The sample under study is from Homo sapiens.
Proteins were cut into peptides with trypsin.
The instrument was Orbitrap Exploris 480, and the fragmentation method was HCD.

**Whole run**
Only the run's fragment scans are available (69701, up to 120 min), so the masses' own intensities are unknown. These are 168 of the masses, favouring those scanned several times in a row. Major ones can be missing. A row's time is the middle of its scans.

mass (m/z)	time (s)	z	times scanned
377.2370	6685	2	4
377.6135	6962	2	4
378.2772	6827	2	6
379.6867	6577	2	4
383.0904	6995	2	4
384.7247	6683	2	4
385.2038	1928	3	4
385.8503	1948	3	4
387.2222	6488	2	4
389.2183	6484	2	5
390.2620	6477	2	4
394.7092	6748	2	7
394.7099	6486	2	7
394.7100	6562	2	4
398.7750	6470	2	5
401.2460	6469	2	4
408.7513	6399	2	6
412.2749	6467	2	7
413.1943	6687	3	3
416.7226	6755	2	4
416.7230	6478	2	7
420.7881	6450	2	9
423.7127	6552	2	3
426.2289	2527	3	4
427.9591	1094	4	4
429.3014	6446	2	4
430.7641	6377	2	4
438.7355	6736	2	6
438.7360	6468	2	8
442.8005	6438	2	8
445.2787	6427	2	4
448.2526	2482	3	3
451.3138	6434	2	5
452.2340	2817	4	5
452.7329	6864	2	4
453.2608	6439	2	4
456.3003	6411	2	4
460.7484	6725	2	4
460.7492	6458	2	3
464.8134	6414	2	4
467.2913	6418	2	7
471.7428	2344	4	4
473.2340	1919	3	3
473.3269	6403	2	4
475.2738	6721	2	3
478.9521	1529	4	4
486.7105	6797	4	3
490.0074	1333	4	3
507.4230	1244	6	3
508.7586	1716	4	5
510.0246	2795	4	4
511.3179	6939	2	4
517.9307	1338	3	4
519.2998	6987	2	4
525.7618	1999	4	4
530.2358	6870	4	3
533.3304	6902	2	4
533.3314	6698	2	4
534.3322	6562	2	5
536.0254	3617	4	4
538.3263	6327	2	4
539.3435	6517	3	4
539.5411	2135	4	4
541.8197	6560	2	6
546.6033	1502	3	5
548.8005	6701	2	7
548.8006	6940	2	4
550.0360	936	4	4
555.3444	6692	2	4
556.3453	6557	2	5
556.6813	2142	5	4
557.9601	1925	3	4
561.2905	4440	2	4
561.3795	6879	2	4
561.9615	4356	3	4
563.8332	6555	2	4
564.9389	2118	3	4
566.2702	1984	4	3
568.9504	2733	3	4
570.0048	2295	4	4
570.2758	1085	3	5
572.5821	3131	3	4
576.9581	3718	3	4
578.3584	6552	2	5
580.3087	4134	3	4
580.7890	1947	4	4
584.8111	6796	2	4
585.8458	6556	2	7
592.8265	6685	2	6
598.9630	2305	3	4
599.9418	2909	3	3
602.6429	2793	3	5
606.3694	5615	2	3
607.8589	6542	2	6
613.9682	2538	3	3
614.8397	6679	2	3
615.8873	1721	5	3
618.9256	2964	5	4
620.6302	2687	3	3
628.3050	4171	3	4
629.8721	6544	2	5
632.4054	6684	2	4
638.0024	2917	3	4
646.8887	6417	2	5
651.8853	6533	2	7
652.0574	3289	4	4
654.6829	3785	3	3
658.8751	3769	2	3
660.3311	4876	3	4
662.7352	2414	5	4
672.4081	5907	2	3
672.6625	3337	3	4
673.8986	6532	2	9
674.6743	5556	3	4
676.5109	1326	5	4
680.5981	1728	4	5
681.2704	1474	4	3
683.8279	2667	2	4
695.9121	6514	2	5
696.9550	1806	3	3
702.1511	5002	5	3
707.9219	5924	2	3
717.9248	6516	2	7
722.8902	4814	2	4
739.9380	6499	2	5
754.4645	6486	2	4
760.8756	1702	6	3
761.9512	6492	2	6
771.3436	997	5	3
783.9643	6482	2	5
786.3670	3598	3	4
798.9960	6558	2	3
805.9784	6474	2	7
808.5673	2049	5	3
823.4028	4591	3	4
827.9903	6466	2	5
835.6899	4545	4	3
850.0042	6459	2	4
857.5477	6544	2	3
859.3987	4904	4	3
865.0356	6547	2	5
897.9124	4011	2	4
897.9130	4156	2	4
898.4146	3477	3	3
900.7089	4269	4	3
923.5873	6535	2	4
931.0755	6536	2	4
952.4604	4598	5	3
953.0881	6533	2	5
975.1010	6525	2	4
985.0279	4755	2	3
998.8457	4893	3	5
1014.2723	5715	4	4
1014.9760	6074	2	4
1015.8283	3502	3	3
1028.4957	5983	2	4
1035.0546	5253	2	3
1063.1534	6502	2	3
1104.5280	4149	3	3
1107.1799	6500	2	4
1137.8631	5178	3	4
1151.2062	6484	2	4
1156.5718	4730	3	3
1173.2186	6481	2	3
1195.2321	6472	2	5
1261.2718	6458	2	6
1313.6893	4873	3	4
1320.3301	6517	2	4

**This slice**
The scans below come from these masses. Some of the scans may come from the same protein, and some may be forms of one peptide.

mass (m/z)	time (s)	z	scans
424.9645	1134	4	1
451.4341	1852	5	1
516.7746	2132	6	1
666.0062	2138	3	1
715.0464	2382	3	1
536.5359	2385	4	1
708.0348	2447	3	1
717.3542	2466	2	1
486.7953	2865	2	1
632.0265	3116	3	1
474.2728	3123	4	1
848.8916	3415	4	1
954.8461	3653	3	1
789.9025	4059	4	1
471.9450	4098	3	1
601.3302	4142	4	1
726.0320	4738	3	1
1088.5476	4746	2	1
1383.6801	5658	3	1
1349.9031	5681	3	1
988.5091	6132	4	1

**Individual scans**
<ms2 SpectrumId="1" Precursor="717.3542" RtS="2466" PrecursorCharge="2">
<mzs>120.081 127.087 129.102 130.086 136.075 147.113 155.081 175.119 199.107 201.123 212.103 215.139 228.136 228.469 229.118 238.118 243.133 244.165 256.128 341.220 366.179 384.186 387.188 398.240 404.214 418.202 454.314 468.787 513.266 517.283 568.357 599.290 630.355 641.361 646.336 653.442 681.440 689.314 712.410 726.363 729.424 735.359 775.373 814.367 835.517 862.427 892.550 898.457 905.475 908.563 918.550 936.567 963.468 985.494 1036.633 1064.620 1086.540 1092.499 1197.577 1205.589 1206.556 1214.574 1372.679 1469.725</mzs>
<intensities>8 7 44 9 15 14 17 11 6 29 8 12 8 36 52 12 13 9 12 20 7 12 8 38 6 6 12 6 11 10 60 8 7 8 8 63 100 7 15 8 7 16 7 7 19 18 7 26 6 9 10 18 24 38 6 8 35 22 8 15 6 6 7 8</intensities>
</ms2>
Peaks accounted for: 147.113 (y1), 404.214 (y3), 646.336 (y5), 775.373 (y6), 862.427 (y7), 963.468 (y8), 1092.499 (y9), 1205.589 (y10), 229.118 (b2), 129.102 (y1-H2O), 130.086 (y1-NH3), 387.188 (y3-NH3), 201.123 (a2)
Rank 1: VEIETSEEIQEK (prob. 99%)
Source protein: Mediator of DNA damage checkpoint protein 1 (MDC1, Q14676)
Likely co-fragmented peptide: RALLNLPGTQTSGEAKDGPPK, 3+, precursor 717.39. Ions: 244.165 (y2), 341.220 (y3), 398.240 (y4), 454.314 (b4), 513.266 (y5), 568.357 (b5), 641.361 (y6), 681.440 (b6), 835.517 (b8), 898.457 (y9), 936.567 (b9), 985.494 (y10), 1064.620 (b10), 1086.540 (y11), 1469.725 (y15)

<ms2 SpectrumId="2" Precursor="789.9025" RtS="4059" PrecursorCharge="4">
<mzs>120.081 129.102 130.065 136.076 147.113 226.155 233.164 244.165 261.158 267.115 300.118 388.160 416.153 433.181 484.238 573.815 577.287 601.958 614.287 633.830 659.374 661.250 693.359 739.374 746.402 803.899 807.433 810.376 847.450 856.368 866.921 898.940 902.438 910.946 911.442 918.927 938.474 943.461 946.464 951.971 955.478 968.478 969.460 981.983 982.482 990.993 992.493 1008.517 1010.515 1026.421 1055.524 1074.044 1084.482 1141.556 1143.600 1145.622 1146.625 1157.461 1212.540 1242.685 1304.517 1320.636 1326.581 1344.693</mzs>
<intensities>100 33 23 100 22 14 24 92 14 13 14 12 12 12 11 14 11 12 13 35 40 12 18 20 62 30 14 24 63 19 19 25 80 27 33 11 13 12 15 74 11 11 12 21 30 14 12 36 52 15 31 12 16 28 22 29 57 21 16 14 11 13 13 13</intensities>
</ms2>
Peaks accounted for: 147.113 (y1), 244.165 (y2), 659.374 (y7), 746.402 (y8), 847.450 (y9), 1010.515 (y10), 1141.556 (y11), 1320.636 (b12), 810.376 (b15++), 866.921 (b16++), 902.438 (b17++), 601.958 (b17+++), 951.971 (b18++), 1008.517 (b19++), 1074.044 (b20++), 129.102 (y1-H2O), 226.155 (y2-H2O), 943.461 (b18-NH3++), 300.118 (int(PSD)), 484.238 (int(PSDIA)), 136.076 (imm. Y)
Rank 1: ASMENQPHSKPLPSDIAVIMYTSGSTGLPK (prob. 90%)
Source protein: Fatty acid CoA ligase Acsl3 (ACSL3, O95573)

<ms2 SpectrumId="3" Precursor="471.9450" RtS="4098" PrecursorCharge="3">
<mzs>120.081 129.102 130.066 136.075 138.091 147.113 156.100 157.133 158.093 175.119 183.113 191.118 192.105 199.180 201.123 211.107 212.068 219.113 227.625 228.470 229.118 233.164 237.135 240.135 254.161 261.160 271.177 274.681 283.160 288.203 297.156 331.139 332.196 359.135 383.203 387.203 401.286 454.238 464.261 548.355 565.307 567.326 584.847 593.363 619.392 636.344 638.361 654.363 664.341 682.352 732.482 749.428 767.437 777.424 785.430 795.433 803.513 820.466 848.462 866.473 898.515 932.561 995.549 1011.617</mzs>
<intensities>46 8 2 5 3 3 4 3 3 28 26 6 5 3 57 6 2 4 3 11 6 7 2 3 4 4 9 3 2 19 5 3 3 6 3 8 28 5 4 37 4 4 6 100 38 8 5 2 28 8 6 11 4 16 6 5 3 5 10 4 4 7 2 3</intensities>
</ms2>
Peaks accounted for: 175.119 (y1), 288.203 (y2), 401.286 (y3), 548.355 (y4), 274.681 (y4++), 619.392 (y5), 732.482 (y6), 803.513 (y7), 932.561 (y8), 593.363 (y10++), 229.118 (b2), 682.352 (b6), 795.433 (b7), 866.473 (b8), 158.093 (y1-NH3), 271.177 (y2-NH3), 584.847 (y10-NH3++), 211.107 (b2-H2O), 464.261 (b4-H2O), 297.156 (b5-H2O++), 664.341 (b6-H2O), 777.424 (b7-H2O), 848.462 (b8-H2O), 201.123 (a2), 767.437 (a7), 191.118 (int(AF-CO)), 219.113 (int(AF)), 233.164 (int(FI-CO)), 254.161 (int(PR)), 261.160 (int(FI)), 332.196 (int(LAF)), 383.203 (int(PRE)), 454.238 (int(PREA)), 567.326 (int(PREAL)), 638.361 (int(PREALA)), 120.081 (imm. F)
Rank 1: EVPREALAFIIR (prob. 99%)
Source protein: Pescadillo homolog (PES1, O00541)

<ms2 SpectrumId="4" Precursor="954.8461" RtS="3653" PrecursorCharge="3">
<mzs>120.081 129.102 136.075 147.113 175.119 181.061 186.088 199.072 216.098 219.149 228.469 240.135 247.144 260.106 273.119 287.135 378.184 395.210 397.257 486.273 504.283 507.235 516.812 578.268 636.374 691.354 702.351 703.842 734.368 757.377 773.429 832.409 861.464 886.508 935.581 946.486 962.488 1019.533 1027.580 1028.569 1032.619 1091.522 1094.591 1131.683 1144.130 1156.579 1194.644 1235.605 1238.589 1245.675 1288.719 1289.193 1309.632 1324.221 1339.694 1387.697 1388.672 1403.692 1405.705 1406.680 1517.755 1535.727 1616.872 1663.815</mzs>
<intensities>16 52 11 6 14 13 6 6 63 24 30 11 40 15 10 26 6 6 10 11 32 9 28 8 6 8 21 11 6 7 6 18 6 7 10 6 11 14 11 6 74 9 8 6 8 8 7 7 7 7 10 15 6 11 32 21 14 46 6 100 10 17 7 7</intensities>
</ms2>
Peaks accounted for: 147.113 (y1), 397.257 (y3), 935.581 (y9), 1032.619 (y10), 516.812 (y10++), 1131.683 (y11), 1094.591 (y20++), 1144.130 (y21++), 1194.644 (y22++), 1288.719 (y24++), 1324.221 (y25++), 216.098 (b2), 287.135 (b3), 129.102 (y1-H2O), 1028.569 (y19-NH3++), 199.072 (b2-NH3)
Rank 1: SQASTTVDINTQVEKEVPPGSAIIHIK (prob. 90%)
Source protein: Mediator of DNA damage checkpoint protein 1 (MDC1, Q14676)

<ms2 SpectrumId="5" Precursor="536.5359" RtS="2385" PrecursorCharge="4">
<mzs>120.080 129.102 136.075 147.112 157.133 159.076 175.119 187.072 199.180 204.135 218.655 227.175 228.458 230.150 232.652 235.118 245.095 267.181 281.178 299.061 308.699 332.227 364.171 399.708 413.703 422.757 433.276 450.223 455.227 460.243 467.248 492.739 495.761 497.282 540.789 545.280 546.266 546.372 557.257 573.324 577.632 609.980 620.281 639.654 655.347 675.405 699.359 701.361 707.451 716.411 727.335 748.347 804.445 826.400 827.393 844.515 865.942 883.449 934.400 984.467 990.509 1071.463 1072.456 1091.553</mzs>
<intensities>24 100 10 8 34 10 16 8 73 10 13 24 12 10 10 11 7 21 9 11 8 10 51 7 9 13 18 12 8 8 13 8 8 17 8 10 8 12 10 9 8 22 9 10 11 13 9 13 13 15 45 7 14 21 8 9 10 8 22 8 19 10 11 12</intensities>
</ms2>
Peaks accounted for: 147.112 (y1), 204.135 (y2), 332.227 (y3), 433.276 (y4), 675.405 (y6), 804.445 (y7), 467.248 (y8++), 990.509 (y9), 495.761 (y9++), 1091.553 (y10), 639.654 (y17+++), 227.175 (b2), 129.102 (y1-H2O), 199.180 (a2), 727.335 (int(PERQTD))
Rank 1: LLPERQTDVTGEEELTKGK (prob. 99%)
Source protein: Mediator of DNA damage checkpoint protein 1 (MDC1, Q14676)

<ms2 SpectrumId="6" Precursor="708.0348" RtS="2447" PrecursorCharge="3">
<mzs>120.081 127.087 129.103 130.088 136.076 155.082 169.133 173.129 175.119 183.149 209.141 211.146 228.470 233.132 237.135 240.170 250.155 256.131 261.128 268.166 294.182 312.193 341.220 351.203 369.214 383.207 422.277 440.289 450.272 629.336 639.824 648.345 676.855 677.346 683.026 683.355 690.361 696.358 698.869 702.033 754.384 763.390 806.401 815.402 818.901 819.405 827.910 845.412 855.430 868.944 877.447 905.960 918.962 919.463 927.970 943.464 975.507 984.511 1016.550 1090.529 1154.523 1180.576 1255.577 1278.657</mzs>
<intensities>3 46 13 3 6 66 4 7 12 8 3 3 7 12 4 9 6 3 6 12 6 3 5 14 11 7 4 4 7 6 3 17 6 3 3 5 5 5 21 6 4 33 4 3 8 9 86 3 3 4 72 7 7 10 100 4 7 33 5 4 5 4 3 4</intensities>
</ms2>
Peaks accounted for: 175.119 (y1), 629.336 (y5), 815.402 (y7), 943.464 (y8), 648.345 (y11++), 698.869 (y12++), 763.390 (y13++), 827.910 (y14++), 877.447 (y15++), 927.970 (y16++), 984.511 (y17++), 155.082 (b2), 268.166 (b3), 369.214 (b4), 383.207 (y3-NH3), 1278.657 (y11-NH3), 690.361 (y12-NH3++), 754.384 (y13-H2O++), 818.901 (y14-H2O++), 819.405 (y14-NH3++), 918.962 (y16-H2O++), 919.463 (y16-NH3++), 975.507 (y17-H2O++), 250.155 (b3-H2O), 351.203 (b4-H2O), 450.272 (b5-H2O), 127.087 (a2), 240.170 (a3), 341.220 (a4), 702.033 (precursor-H2O+++), 183.149 (int(PL-CO)), 211.146 (int(PL)), 294.182 (int(PLT-H2O)), 312.193 (int(PLT))
Rank 1: GPLTVEETPRVQGETQPQR (prob. 99%)
Source protein: Mediator of DNA damage checkpoint protein 1 (MDC1, Q14676)

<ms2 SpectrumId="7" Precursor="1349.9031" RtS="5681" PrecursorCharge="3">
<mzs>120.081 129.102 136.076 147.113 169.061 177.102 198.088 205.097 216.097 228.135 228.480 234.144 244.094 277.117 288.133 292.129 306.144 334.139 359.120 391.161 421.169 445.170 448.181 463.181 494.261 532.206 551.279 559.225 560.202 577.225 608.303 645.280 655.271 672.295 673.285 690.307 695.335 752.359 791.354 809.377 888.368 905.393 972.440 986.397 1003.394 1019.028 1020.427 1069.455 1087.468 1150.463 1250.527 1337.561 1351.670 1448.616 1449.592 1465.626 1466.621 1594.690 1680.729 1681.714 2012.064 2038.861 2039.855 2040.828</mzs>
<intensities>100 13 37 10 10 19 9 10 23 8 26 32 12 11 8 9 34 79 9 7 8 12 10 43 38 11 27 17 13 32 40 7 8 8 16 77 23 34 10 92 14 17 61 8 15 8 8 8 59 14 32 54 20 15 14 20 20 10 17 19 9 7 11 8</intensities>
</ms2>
Peaks accounted for: 147.113 (y1), 234.144 (y2), 494.261 (y4), 551.279 (y5), 608.303 (y6), 695.335 (y7), 752.359 (y8), 809.377 (y9), 972.440 (y10), 1087.468 (y11), 1250.527 (y12), 1337.561 (y13), 1465.626 (y14), 334.139 (b3), 463.181 (b4), 577.225 (b5), 690.307 (b6), 905.393 (b8), 1020.427 (b9), 129.102 (y1-H2O), 1069.455 (y11-H2O), 169.061 (b2-H2O), 445.170 (b4-H2O), 560.202 (b5-NH3), 672.295 (b6-H2O), 673.285 (b6-NH3), 888.368 (b8-NH3), 1003.394 (b9-NH3), 1150.463 (b10-NH3), 306.144 (a3), 177.102 (int(GF-CO)), 198.088 (int(NT-H2O)), 205.097 (int(GF)), 216.097 (int(NT)), 228.135 (int(NL)), 244.094 (int(EN)), 277.117 (int(FE)), 292.129 (int(YQ)), 359.120 (int(DDQ)), 391.161 (int(FEN)), 448.181 (int(GFEN)), 120.081 (imm. F), 136.076 (imm. Y), 1466.621 (y14 M+1)
Rank 1: [+42.0106]-SGFENLNTDFYQTSYSIDDQSQQSYDYGGSGGPYSK (prob. 99%)
Source protein: Protein YIPF5 (YIPF5, Q969M3)

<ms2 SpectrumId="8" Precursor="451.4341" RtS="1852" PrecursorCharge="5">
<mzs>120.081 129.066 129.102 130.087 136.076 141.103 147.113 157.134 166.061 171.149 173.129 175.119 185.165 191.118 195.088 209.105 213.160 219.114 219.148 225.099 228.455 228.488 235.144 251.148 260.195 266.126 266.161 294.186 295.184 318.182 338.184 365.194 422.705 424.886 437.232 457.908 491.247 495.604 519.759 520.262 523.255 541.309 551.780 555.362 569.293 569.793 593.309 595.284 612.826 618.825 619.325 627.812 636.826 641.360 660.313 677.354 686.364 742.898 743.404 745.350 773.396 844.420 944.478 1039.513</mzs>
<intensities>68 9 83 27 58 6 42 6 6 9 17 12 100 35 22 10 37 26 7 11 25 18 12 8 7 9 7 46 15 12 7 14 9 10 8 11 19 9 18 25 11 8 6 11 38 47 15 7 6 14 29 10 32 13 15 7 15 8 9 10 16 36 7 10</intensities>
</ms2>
Peaks accounted for: 147.113 (y1), 541.309 (y4), 593.309 (y9++), 636.826 (y10++), 424.886 (y10+++), 686.364 (y11++), 457.908 (y11+++), 742.898 (y12++), 495.604 (y12+++), 219.114 (b2), 318.182 (b3), 595.284 (b5), 129.102 (y1-H2O), 130.087 (y1-NH3), 677.354 (y11-H2O++), 191.118 (a2), 120.081 (imm. F), 136.076 (imm. Y), 743.404 (y12++ M+1)
Rank 1: AFVYNSSLVSHQEIHHKEK (prob. 99%)
Source protein: Zinc finger and SCAN domain-containing protein 12 (ZSCAN12, O43309)

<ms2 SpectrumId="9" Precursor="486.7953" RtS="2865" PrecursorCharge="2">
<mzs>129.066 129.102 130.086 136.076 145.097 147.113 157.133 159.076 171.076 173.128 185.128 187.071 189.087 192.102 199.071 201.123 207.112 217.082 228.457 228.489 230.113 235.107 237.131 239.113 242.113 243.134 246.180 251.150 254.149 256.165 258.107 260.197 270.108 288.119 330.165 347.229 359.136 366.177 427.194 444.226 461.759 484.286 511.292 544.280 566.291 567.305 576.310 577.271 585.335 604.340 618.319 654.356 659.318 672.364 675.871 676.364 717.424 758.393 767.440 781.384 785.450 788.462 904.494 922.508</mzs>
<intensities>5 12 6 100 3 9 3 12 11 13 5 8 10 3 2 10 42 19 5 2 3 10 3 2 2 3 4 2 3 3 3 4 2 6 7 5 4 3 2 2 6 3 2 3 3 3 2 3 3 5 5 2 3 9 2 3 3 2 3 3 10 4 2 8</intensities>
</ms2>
Peaks accounted for: 604.340 (y6), 717.424 (y7), 788.462 (y8), 185.128 (b2), 256.165 (b3), 157.133 (a2)
Rank 1: LAALSASLAR (prob. 90%)
Source protein: Pescadillo homolog (PES1, O00541)

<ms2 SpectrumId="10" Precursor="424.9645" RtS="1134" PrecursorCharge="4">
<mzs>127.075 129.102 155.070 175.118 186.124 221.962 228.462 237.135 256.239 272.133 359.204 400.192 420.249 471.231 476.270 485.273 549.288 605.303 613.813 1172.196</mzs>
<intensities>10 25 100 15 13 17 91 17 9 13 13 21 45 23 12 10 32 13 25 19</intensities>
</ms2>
Peaks accounted for: 175.118 (y1), 359.204 (y3), 420.249 (y7++), 549.288 (y9++), 613.813 (y10++), 272.133 (b2), 400.192 (b3), 471.231 (b4), 605.303 (y10-NH3++)
Rank 1: RDQAEEEPNRIPSR (prob. 99%)
Source protein: Mediator of DNA damage checkpoint protein 1 (MDC1, Q14676)

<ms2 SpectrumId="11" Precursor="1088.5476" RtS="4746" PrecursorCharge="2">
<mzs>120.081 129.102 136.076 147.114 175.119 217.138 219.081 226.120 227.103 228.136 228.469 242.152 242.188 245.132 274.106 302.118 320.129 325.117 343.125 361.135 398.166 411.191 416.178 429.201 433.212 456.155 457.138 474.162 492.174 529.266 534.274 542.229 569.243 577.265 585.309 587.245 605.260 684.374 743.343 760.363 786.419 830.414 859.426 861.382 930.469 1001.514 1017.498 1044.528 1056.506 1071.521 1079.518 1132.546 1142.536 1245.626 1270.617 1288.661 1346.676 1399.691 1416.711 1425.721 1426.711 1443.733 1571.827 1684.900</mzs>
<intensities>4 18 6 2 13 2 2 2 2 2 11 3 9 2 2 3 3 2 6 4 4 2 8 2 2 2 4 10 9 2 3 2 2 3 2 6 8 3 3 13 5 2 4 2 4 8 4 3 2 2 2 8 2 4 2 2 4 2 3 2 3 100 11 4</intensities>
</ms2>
Peaks accounted for: 175.119 (y1), 534.274 (y4), 760.363 (y6), 859.426 (y7), 930.469 (y8), 1001.514 (y9), 1132.546 (y10), 1245.626 (y11), 1346.676 (y12), 1443.733 (y13), 1571.827 (y14), 786.419 (y14++), 1684.900 (y15), 274.106 (b3), 361.135 (b4), 492.174 (b5), 605.260 (b6), 830.414 (b8), 1044.528 (b10), 1416.711 (b14), 743.343 (y6-NH3), 1425.721 (y13-H2O), 1426.711 (y13-NH3), 343.125 (b4-H2O), 474.162 (b5-H2O), 587.245 (b6-H2O), 1399.691 (b14-NH3), 577.265 (a6), 1079.518 (precursor-H2O++), 217.138 (int(ML-CO)), 219.081 (int(SM)), 227.103 (int(PE)), 242.152 (int(AAV)), 245.132 (int(ML)), 302.118 (int(TSM-H2O)), 320.129 (int(TSM)), 433.212 (int(TSML)), 585.309 (int(PTLMAA))
Rank 1: GDTSMLKPTLMAAVPEIMDR (prob. 99%)
Source protein: Fatty acid CoA ligase Acsl3 (ACSL3, O95573)

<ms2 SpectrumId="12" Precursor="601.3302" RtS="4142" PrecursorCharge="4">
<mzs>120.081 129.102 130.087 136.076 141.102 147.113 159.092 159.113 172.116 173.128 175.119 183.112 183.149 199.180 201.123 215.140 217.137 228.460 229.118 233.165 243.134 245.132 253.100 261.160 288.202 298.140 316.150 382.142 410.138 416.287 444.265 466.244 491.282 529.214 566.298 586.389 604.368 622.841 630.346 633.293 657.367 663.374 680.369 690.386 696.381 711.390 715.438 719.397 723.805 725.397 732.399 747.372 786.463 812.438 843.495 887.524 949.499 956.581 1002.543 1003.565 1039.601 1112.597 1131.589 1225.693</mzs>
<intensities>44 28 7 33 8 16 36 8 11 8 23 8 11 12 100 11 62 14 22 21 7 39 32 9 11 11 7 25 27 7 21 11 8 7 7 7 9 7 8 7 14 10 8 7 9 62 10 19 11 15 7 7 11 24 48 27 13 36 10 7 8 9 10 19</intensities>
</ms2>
Peaks accounted for: 175.119 (y1), 711.390 (y6), 812.438 (y7), 949.499 (y8), 680.369 (y12++), 663.374 (y17+++), 696.381 (y18+++), 725.397 (y19+++), 229.118 (b2), 316.150 (b3), 466.244 (y8-H2O++), 622.841 (y11-H2O++), 298.140 (b3-H2O), 201.123 (a2)
Rank 1: DLSVLMDRLPSLLHTPSSHKR (prob. 90%)
Source protein: Nucleolar pre-ribosomal-associated protein 1 (URB1, O60287)

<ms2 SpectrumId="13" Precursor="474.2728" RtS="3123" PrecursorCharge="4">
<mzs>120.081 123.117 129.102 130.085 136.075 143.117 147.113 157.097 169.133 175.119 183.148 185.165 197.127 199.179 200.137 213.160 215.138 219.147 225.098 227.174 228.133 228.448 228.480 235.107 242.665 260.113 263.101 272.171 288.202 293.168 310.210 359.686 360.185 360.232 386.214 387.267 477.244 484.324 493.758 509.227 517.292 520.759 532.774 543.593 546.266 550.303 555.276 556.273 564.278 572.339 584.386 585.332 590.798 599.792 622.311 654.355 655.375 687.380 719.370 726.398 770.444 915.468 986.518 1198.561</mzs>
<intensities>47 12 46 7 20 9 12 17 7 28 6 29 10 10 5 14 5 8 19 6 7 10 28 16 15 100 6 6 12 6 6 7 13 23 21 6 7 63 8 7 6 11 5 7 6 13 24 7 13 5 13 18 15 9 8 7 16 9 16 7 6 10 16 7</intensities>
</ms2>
Peaks accounted for: 175.119 (y1), 288.202 (y2), 387.267 (y3), 484.324 (y4), 242.665 (y4++), 225.098 (b2), 477.244 (b9++), 520.759 (b10++), 564.278 (b11++), 599.792 (b12++), 555.276 (b11-H2O++), 590.798 (b12-H2O++), 228.133 (int(AGV)), 310.210 (int(VIP)), 120.081 (imm. F)
Rank 1: SHFTRPAGVSSAVIPVLR (prob. 99%)
Source protein: Nucleolar pre-ribosomal-associated protein 1 (URB1, O60287)

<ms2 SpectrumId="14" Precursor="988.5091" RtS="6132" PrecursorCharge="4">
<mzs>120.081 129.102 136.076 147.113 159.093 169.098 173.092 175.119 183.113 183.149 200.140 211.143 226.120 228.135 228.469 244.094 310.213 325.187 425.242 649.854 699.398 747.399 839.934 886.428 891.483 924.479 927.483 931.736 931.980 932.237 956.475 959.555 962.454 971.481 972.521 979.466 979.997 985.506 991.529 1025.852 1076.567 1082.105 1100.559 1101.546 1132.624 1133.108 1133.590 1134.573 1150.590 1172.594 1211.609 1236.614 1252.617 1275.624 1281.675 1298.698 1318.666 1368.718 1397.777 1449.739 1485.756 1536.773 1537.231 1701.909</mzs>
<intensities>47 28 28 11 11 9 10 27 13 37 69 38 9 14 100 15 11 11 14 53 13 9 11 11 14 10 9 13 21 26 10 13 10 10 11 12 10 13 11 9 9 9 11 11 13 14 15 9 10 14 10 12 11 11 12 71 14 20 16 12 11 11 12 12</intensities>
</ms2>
Peaks accounted for: 175.119 (y1), 959.555 (y8), 1298.698 (y11), 649.854 (y11++), 1397.777 (y12), 699.398 (y12++), 1082.105 (y19++), 1449.739 (y25++), 1536.773 (y27++), 1100.559 (y29+++), 228.135 (b2), 325.187 (b3), 1281.675 (y11-NH3), 1318.666 (b24-NH3++), 200.140 (a2), 310.213 (int(PLV)), 425.242 (int(PLVD)), 120.081 (imm. F), 136.076 (imm. Y)
Rank 1: NLPLVDNICAYANSYHSYVIGFVVPNQKELTELAR (prob. 90%)
Source protein: Fatty acid CoA ligase Acsl3 (ACSL3, O95573)

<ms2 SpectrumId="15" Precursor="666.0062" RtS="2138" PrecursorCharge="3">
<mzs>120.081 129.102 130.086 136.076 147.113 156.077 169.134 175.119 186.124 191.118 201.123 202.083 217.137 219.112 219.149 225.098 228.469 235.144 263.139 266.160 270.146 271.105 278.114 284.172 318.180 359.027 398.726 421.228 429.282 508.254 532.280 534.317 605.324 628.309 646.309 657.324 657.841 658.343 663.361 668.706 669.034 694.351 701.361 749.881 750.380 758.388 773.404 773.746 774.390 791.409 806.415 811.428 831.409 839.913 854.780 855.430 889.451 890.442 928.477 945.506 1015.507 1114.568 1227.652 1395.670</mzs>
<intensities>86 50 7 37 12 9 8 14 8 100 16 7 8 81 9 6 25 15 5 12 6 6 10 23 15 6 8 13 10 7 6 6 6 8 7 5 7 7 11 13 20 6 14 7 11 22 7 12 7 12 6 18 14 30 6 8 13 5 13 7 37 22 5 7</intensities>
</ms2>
Relative to scan 8, this peptide measures about 257.14 Da lighter. Recurring here: scan 8's b2, b3 and y1. Shifted by that mass, divided by the ion's charge: that scan's y4 to 284.172 (y2 here), y10++ to 508.254 (y8++ here).
Peaks accounted for: 147.113 (y1), 284.172 (y2), 421.228 (y3), 534.317 (y4), 663.361 (y5), 791.409 (y6), 928.477 (y7), 1015.507 (y8), 508.254 (y8++), 1114.568 (y9), 1227.652 (y10), 657.841 (y11++), 701.361 (y12++), 758.388 (y13++), 839.913 (y14++), 889.451 (y15++), 219.112 (b2), 318.180 (b3), 129.102 (y1-H2O), 130.086 (y1-NH3), 266.160 (y2-H2O), 773.404 (y6-H2O), 774.390 (y6-NH3), 605.324 (y10-H2O++), 749.881 (y13-NH3++), 831.409 (y14-NH3++), 191.118 (a2), 201.123 (int(SL)), 202.083 (int(NS)), 225.098 (int(SH)), 235.144 (int(VY-CO)), 263.139 (int(VY)), 278.114 (int(YN)), 120.081 (imm. F), 136.076 (imm. Y), 658.343 (y11++ M+1), 750.380 (y13-NH3++ M+1)
Rank 1: AFVYNSSLVSHQEIHHK (prob. 99%)
Source protein: Zinc finger and SCAN domain-containing protein 12 (ZSCAN12, O43309)

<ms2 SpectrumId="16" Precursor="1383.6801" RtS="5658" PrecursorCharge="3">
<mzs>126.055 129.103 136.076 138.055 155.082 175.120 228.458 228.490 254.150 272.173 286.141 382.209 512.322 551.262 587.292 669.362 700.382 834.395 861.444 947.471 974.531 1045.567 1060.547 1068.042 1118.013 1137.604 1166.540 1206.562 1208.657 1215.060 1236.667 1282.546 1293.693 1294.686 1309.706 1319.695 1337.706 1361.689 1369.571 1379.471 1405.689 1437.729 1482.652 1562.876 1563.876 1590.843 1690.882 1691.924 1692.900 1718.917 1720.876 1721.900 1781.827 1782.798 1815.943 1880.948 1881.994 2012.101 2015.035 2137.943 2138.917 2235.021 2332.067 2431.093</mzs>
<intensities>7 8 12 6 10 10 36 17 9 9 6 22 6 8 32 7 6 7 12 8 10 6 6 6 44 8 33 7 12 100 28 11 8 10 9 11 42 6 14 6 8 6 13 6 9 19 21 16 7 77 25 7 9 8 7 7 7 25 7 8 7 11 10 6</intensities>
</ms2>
Peaks accounted for: 175.120 (y1), 272.173 (y2), 587.292 (y5), 700.382 (y6), 2431.093 (y23), 512.322 (b4), 861.444 (b7), 974.531 (b8), 1137.604 (b9), 1236.667 (b10), 1337.706 (b11), 669.362 (b11++), 1590.843 (b14), 1718.917 (b15), 1815.943 (b16), 947.471 (y8-NH3), 1781.827 (y33-H2O++), 1319.695 (b11-H2O), 1045.567 (b19-NH3++), 254.150 (int(PGV)), 382.209 (int(PGVQ)), 551.262 (int(PPPQM)), 136.076 (imm. Y)
Rank 1: RLLEGYEIYVTPGVQPPPPQMGEIISCCGGTYLPSMPR (prob. 90%)
Source protein: Mediator of DNA damage checkpoint protein 1 (MDC1, Q14676)

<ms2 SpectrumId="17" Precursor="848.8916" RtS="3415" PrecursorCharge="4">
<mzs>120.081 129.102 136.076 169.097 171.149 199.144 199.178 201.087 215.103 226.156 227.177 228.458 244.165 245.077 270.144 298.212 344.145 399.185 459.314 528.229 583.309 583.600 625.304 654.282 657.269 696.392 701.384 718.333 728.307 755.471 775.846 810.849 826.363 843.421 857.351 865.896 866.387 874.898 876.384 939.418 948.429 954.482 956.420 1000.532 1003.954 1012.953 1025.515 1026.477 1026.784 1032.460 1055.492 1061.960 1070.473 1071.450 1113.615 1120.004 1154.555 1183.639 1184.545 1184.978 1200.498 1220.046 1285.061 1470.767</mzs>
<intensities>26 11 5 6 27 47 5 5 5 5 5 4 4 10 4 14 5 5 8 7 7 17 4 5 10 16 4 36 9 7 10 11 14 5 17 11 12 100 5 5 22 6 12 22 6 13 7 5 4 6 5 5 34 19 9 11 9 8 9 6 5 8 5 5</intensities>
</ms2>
Peaks accounted for: 459.314 (y3), 625.304 (y10++), 718.333 (y12++), 775.846 (y13++), 826.363 (y14++), 874.898 (y15++), 583.600 (y15+++), 948.429 (y16++), 1012.953 (y17++), 1070.473 (y18++), 1120.004 (y19++), 1220.046 (y21++), 1032.460 (y27+++), 199.144 (b2), 298.212 (b3), 696.392 (b7), 954.482 (b9), 1025.515 (b10), 1154.555 (b11), 129.102 (y1-H2O), 865.896 (y15-H2O++), 866.387 (y15-NH3++), 939.418 (y16-H2O++), 1003.954 (y17-H2O++), 1061.960 (y18-NH3++), 171.149 (a2), 169.097 (int(PA)), 201.087 (int(EA)), 215.103 (int(VD)), 245.077 (int(DE)), 270.144 (int(PAT)), 344.145 (int(EVD)), 399.185 (int(PATE)), 528.229 (int(PATEE)), 657.269 (int(PATEEE)), 120.081 (imm. F)
Rank 1: VVVPATEEEAEVDEFPTDGEMSAQEEDRRK (prob. 99%)
Source protein: Pescadillo homolog (PES1, O00541)

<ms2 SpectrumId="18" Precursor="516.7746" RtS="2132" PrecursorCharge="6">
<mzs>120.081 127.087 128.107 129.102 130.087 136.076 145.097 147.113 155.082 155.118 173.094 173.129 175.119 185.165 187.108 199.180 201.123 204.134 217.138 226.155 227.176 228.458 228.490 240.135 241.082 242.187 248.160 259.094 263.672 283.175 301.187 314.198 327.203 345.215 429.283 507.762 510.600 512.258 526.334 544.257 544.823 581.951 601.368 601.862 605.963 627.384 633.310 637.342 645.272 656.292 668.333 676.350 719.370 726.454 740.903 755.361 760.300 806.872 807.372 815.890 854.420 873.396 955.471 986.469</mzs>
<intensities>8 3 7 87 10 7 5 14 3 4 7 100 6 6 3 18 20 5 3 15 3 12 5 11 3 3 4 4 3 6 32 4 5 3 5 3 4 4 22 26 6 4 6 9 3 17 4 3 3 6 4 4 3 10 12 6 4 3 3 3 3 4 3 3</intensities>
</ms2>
Peaks accounted for: 147.113 (y1), 204.134 (y2), 301.187 (y3), 429.283 (y4), 526.334 (y5), 263.672 (y5++), 627.384 (y6), 314.198 (y6++), 726.454 (y7), 740.903 (y14++), 637.342 (y18+++), 201.123 (b2), 676.350 (b18+++), 719.370 (b19+++), 129.102 (y1-H2O), 130.087 (y1-NH3), 187.108 (y2-NH3), 283.175 (y3-H2O), 173.129 (a2), 127.087 (int(PG-CO)), 145.097 (int(TA-CO)), 155.082 (int(PG)), 173.094 (int(TA)), 199.180 (int(II-CO)), 226.155 (int(KP)), 227.176 (int(II)), 241.082 (int(EE-H2O)), 242.187 (int(IK)), 259.094 (int(EE)), 327.203 (int(TPK)), 656.292 (int(PGKEED))
Rank 1: TVIIKEEEEDTAEKPGKEEDVVTPKPGK (prob. 90%)
Source protein: Mediator of DNA damage checkpoint protein 1 (MDC1, Q14676)

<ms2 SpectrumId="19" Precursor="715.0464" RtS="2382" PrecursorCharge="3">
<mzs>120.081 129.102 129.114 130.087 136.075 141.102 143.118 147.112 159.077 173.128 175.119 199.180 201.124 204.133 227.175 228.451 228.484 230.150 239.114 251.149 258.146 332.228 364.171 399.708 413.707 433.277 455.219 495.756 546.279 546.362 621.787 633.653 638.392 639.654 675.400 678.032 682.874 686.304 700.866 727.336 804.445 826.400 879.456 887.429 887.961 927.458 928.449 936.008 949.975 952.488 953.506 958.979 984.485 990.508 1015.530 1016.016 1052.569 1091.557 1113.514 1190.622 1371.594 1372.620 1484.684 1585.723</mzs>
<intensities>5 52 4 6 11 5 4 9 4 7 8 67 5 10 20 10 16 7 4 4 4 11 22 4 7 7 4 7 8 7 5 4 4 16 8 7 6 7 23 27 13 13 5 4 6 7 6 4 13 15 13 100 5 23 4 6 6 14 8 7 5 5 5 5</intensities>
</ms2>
Same neutral mass as scan 5, at another charge and at about the same time. Shared peaks include that scan's y3, y4, y6, y7, y9, y9++, y10 and y17+++.
Peaks accounted for: 147.112 (y1), 204.133 (y2), 332.228 (y3), 433.277 (y4), 546.362 (y5), 675.400 (y6), 804.445 (y7), 990.508 (y9), 495.756 (y9++), 1091.557 (y10), 546.279 (y10++), 1190.622 (y11), 958.979 (y17++), 639.654 (y17+++), 1015.530 (y18++), 227.175 (b2), 953.506 (b8), 1052.569 (b9), 129.102 (y1-H2O), 130.087 (y1-NH3), 949.975 (y17-H2O++), 199.180 (a2), 159.077 (int(TG)), 173.128 (int(VT-CO)), 201.124 (int(VT)), 230.150 (int(TK)), 258.146 (int(VTG)), 727.336 (int(PERQTD)), 129.114 (imm. R)
Rank 1: LLPERQTDVTGEEELTKGK (prob. 99%)
Source protein: Mediator of DNA damage checkpoint protein 1 (MDC1, Q14676)

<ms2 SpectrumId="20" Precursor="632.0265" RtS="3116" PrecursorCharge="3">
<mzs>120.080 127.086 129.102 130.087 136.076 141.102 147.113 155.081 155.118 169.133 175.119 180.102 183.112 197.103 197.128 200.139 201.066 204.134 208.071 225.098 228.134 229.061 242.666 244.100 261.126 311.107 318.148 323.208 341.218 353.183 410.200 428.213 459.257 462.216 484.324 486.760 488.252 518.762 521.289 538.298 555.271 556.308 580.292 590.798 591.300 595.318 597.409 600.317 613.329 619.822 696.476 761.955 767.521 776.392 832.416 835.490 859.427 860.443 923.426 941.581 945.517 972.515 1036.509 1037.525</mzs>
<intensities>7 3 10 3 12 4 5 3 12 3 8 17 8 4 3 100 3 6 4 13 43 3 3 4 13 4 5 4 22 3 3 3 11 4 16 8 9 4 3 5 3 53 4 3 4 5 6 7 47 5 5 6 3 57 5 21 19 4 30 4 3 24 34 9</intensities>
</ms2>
The same neutral mass as scan 13, in a different charge state and at about the same time. Recurring here: that scan's b2, y1, y4 and y4++.
Peaks accounted for: 175.119 (y1), 484.324 (y4), 242.666 (y4++), 597.409 (y5), 696.476 (y6), 767.521 (y7), 941.581 (y9), 761.955 (y15++), 835.490 (y16++), 225.098 (b2), 590.798 (b12-H2O++), 197.103 (a2), 120.080 (imm. F), 591.300 (b12-H2O++ M+1)
Rank 1: SHFTRPAGVSSAVIPVLR (prob. 90%)
Source protein: Nucleolar pre-ribosomal-associated protein 1 (URB1, O60287)
Likely co-fragmented peptide: NILM[+15.9949]YGPPGTGK, 2+, precursor 632.32. Ions: 147.113 (y1), 204.134 (y2), 228.134 (b2), 341.218 (b3), 459.257 (y5), 488.252 (b4), 556.308 (y6), 613.329 (y7), 776.392 (y8), 923.426 (y9), 1036.509 (y10)

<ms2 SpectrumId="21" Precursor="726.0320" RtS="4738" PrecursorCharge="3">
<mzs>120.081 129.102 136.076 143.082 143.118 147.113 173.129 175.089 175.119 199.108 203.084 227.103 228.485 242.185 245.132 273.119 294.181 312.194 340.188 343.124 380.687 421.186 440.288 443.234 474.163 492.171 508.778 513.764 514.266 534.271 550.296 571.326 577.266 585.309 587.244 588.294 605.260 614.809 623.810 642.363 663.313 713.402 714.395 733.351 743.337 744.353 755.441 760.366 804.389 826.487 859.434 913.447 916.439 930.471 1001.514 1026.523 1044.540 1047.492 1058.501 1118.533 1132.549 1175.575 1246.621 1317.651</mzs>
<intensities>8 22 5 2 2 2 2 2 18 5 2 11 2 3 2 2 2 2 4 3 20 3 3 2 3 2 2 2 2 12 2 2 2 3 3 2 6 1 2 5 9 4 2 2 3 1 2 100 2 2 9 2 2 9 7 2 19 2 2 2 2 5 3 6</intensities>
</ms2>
Same neutral mass as scan 11, at another charge and at about the same time. Recurring here: scan 11's b10, y1, y4, y6, y7, y8, y9 and y10.
Peaks accounted for: 175.119 (y1), 421.186 (y3), 534.271 (y4), 663.313 (y5), 760.366 (y6), 380.687 (y6++), 859.434 (y7), 930.471 (y8), 1001.514 (y9), 1132.549 (y10), 492.171 (b5), 605.260 (b6), 733.351 (b7), 1044.540 (b10), 1175.575 (b11), 588.294 (b11++), 1246.621 (b12), 623.810 (b12++), 1317.651 (b13), 273.119 (y2-NH3), 743.337 (y6-NH3), 343.124 (b4-H2O), 474.163 (b5-H2O), 587.244 (b6-H2O), 913.447 (b9-H2O), 1026.523 (b10-H2O), 513.764 (b10-H2O++), 614.809 (b12-H2O++), 577.266 (a6), 143.082 (int(AA)), 175.089 (int(MA-CO)), 199.108 (int(PT)), 203.084 (int(MA)), 227.103 (int(PE)), 242.185 (int(LK)), 245.132 (int(ML)), 294.181 (int(PTL-H2O)), 312.194 (int(PTL)), 340.188 (int(PEI)), 440.288 (int(LKPT)), 443.234 (int(PTLM)), 514.266 (int(PTLMA)), 585.309 (int(PTLMAA))
Rank 1: GDTSMLKPTLMAAVPEIMDR (prob. 99%)
Source protein: Fatty acid CoA ligase Acsl3 (ACSL3, O95573)

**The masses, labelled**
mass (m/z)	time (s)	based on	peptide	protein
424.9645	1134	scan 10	RDQAEEEPNRIPSR	MDC1
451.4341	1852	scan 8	AFVYNSSLVSHQEIHHKEK	ZSCAN12
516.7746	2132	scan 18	TVIIKEEEEDTAEKPGKEEDVVTPKPGK	MDC1
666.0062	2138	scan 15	AFVYNSSLVSHQEIHHK	ZSCAN12
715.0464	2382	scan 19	LLPERQTDVTGEEELTKGK	MDC1
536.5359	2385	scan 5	LLPERQTDVTGEEELTKGK	MDC1
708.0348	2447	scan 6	GPLTVEETPRVQGETQPQR	MDC1
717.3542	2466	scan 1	VEIETSEEIQEK	MDC1
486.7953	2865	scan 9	LAALSASLAR	PES1
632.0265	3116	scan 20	SHFTRPAGVSSAVIPVLR	URB1
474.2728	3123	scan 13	SHFTRPAGVSSAVIPVLR	URB1
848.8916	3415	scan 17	VVVPATEEEAEVDEFPTDGEMSAQEEDRRK	PES1
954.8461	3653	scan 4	SQASTTVDINTQVEKEVPPGSAIIHIK	MDC1
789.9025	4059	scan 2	ASMENQPHSKPLPSDIAVIMYTSGSTGLPK	ACSL3
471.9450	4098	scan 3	EVPREALAFIIR	PES1
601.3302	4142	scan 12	DLSVLMDRLPSLLHTPSSHKR	URB1
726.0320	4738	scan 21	GDTSMLKPTLMAAVPEIMDR	ACSL3
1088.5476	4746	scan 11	GDTSMLKPTLMAAVPEIMDR	ACSL3
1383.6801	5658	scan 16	RLLEGYEIYVTPGVQPPPPQMGEIISCCGGTYLPSMPR	MDC1
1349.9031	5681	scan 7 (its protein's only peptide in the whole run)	[+42.0106]-SGFENLNTDFYQTSYSIDDQSQQSYDYGGSGGPYSK	YIPF5 (rests on one peptide)
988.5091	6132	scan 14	NLPLVDNICAYANSYHSYVIGFVVPNQKELTELAR	ACSL3

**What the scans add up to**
- Scans 1, 4, 5, 6, 10, 16, 18 and 19: 7 peptides of Mediator of DNA damage checkpoint protein 1 (MDC1, Q14676). These scans cover residues 143-161, 513-539, 838-856, 892-903, 1836-1863, 1866-1879 and 1994-2031 of its 2089 residues.
- Scans 2, 11, 14 and 21: 3 peptides of Fatty acid CoA ligase Acsl3 (ACSL3, O95573). These scans cover residues 266-295, 370-389 and 603-637 of its 720 residues.
- Scans 3, 9 and 17: 3 peptides of Pescadillo homolog (PES1, O00541). These scans cover residues 276-315 and 337-348 of its 588 residues.
- Scans 8 and 15: 2 peptides of Zinc finger and SCAN domain-containing protein 12 (ZSCAN12, O43309). These scans cover residues 422-440 of its 611 residues.
- Scans 12, 13 and 20: 2 peptides of Nucleolar pre-ribosomal-associated protein 1 (URB1, O60287). These scans cover residues 1282-1299 and 1337-1357 of its 2271 residues.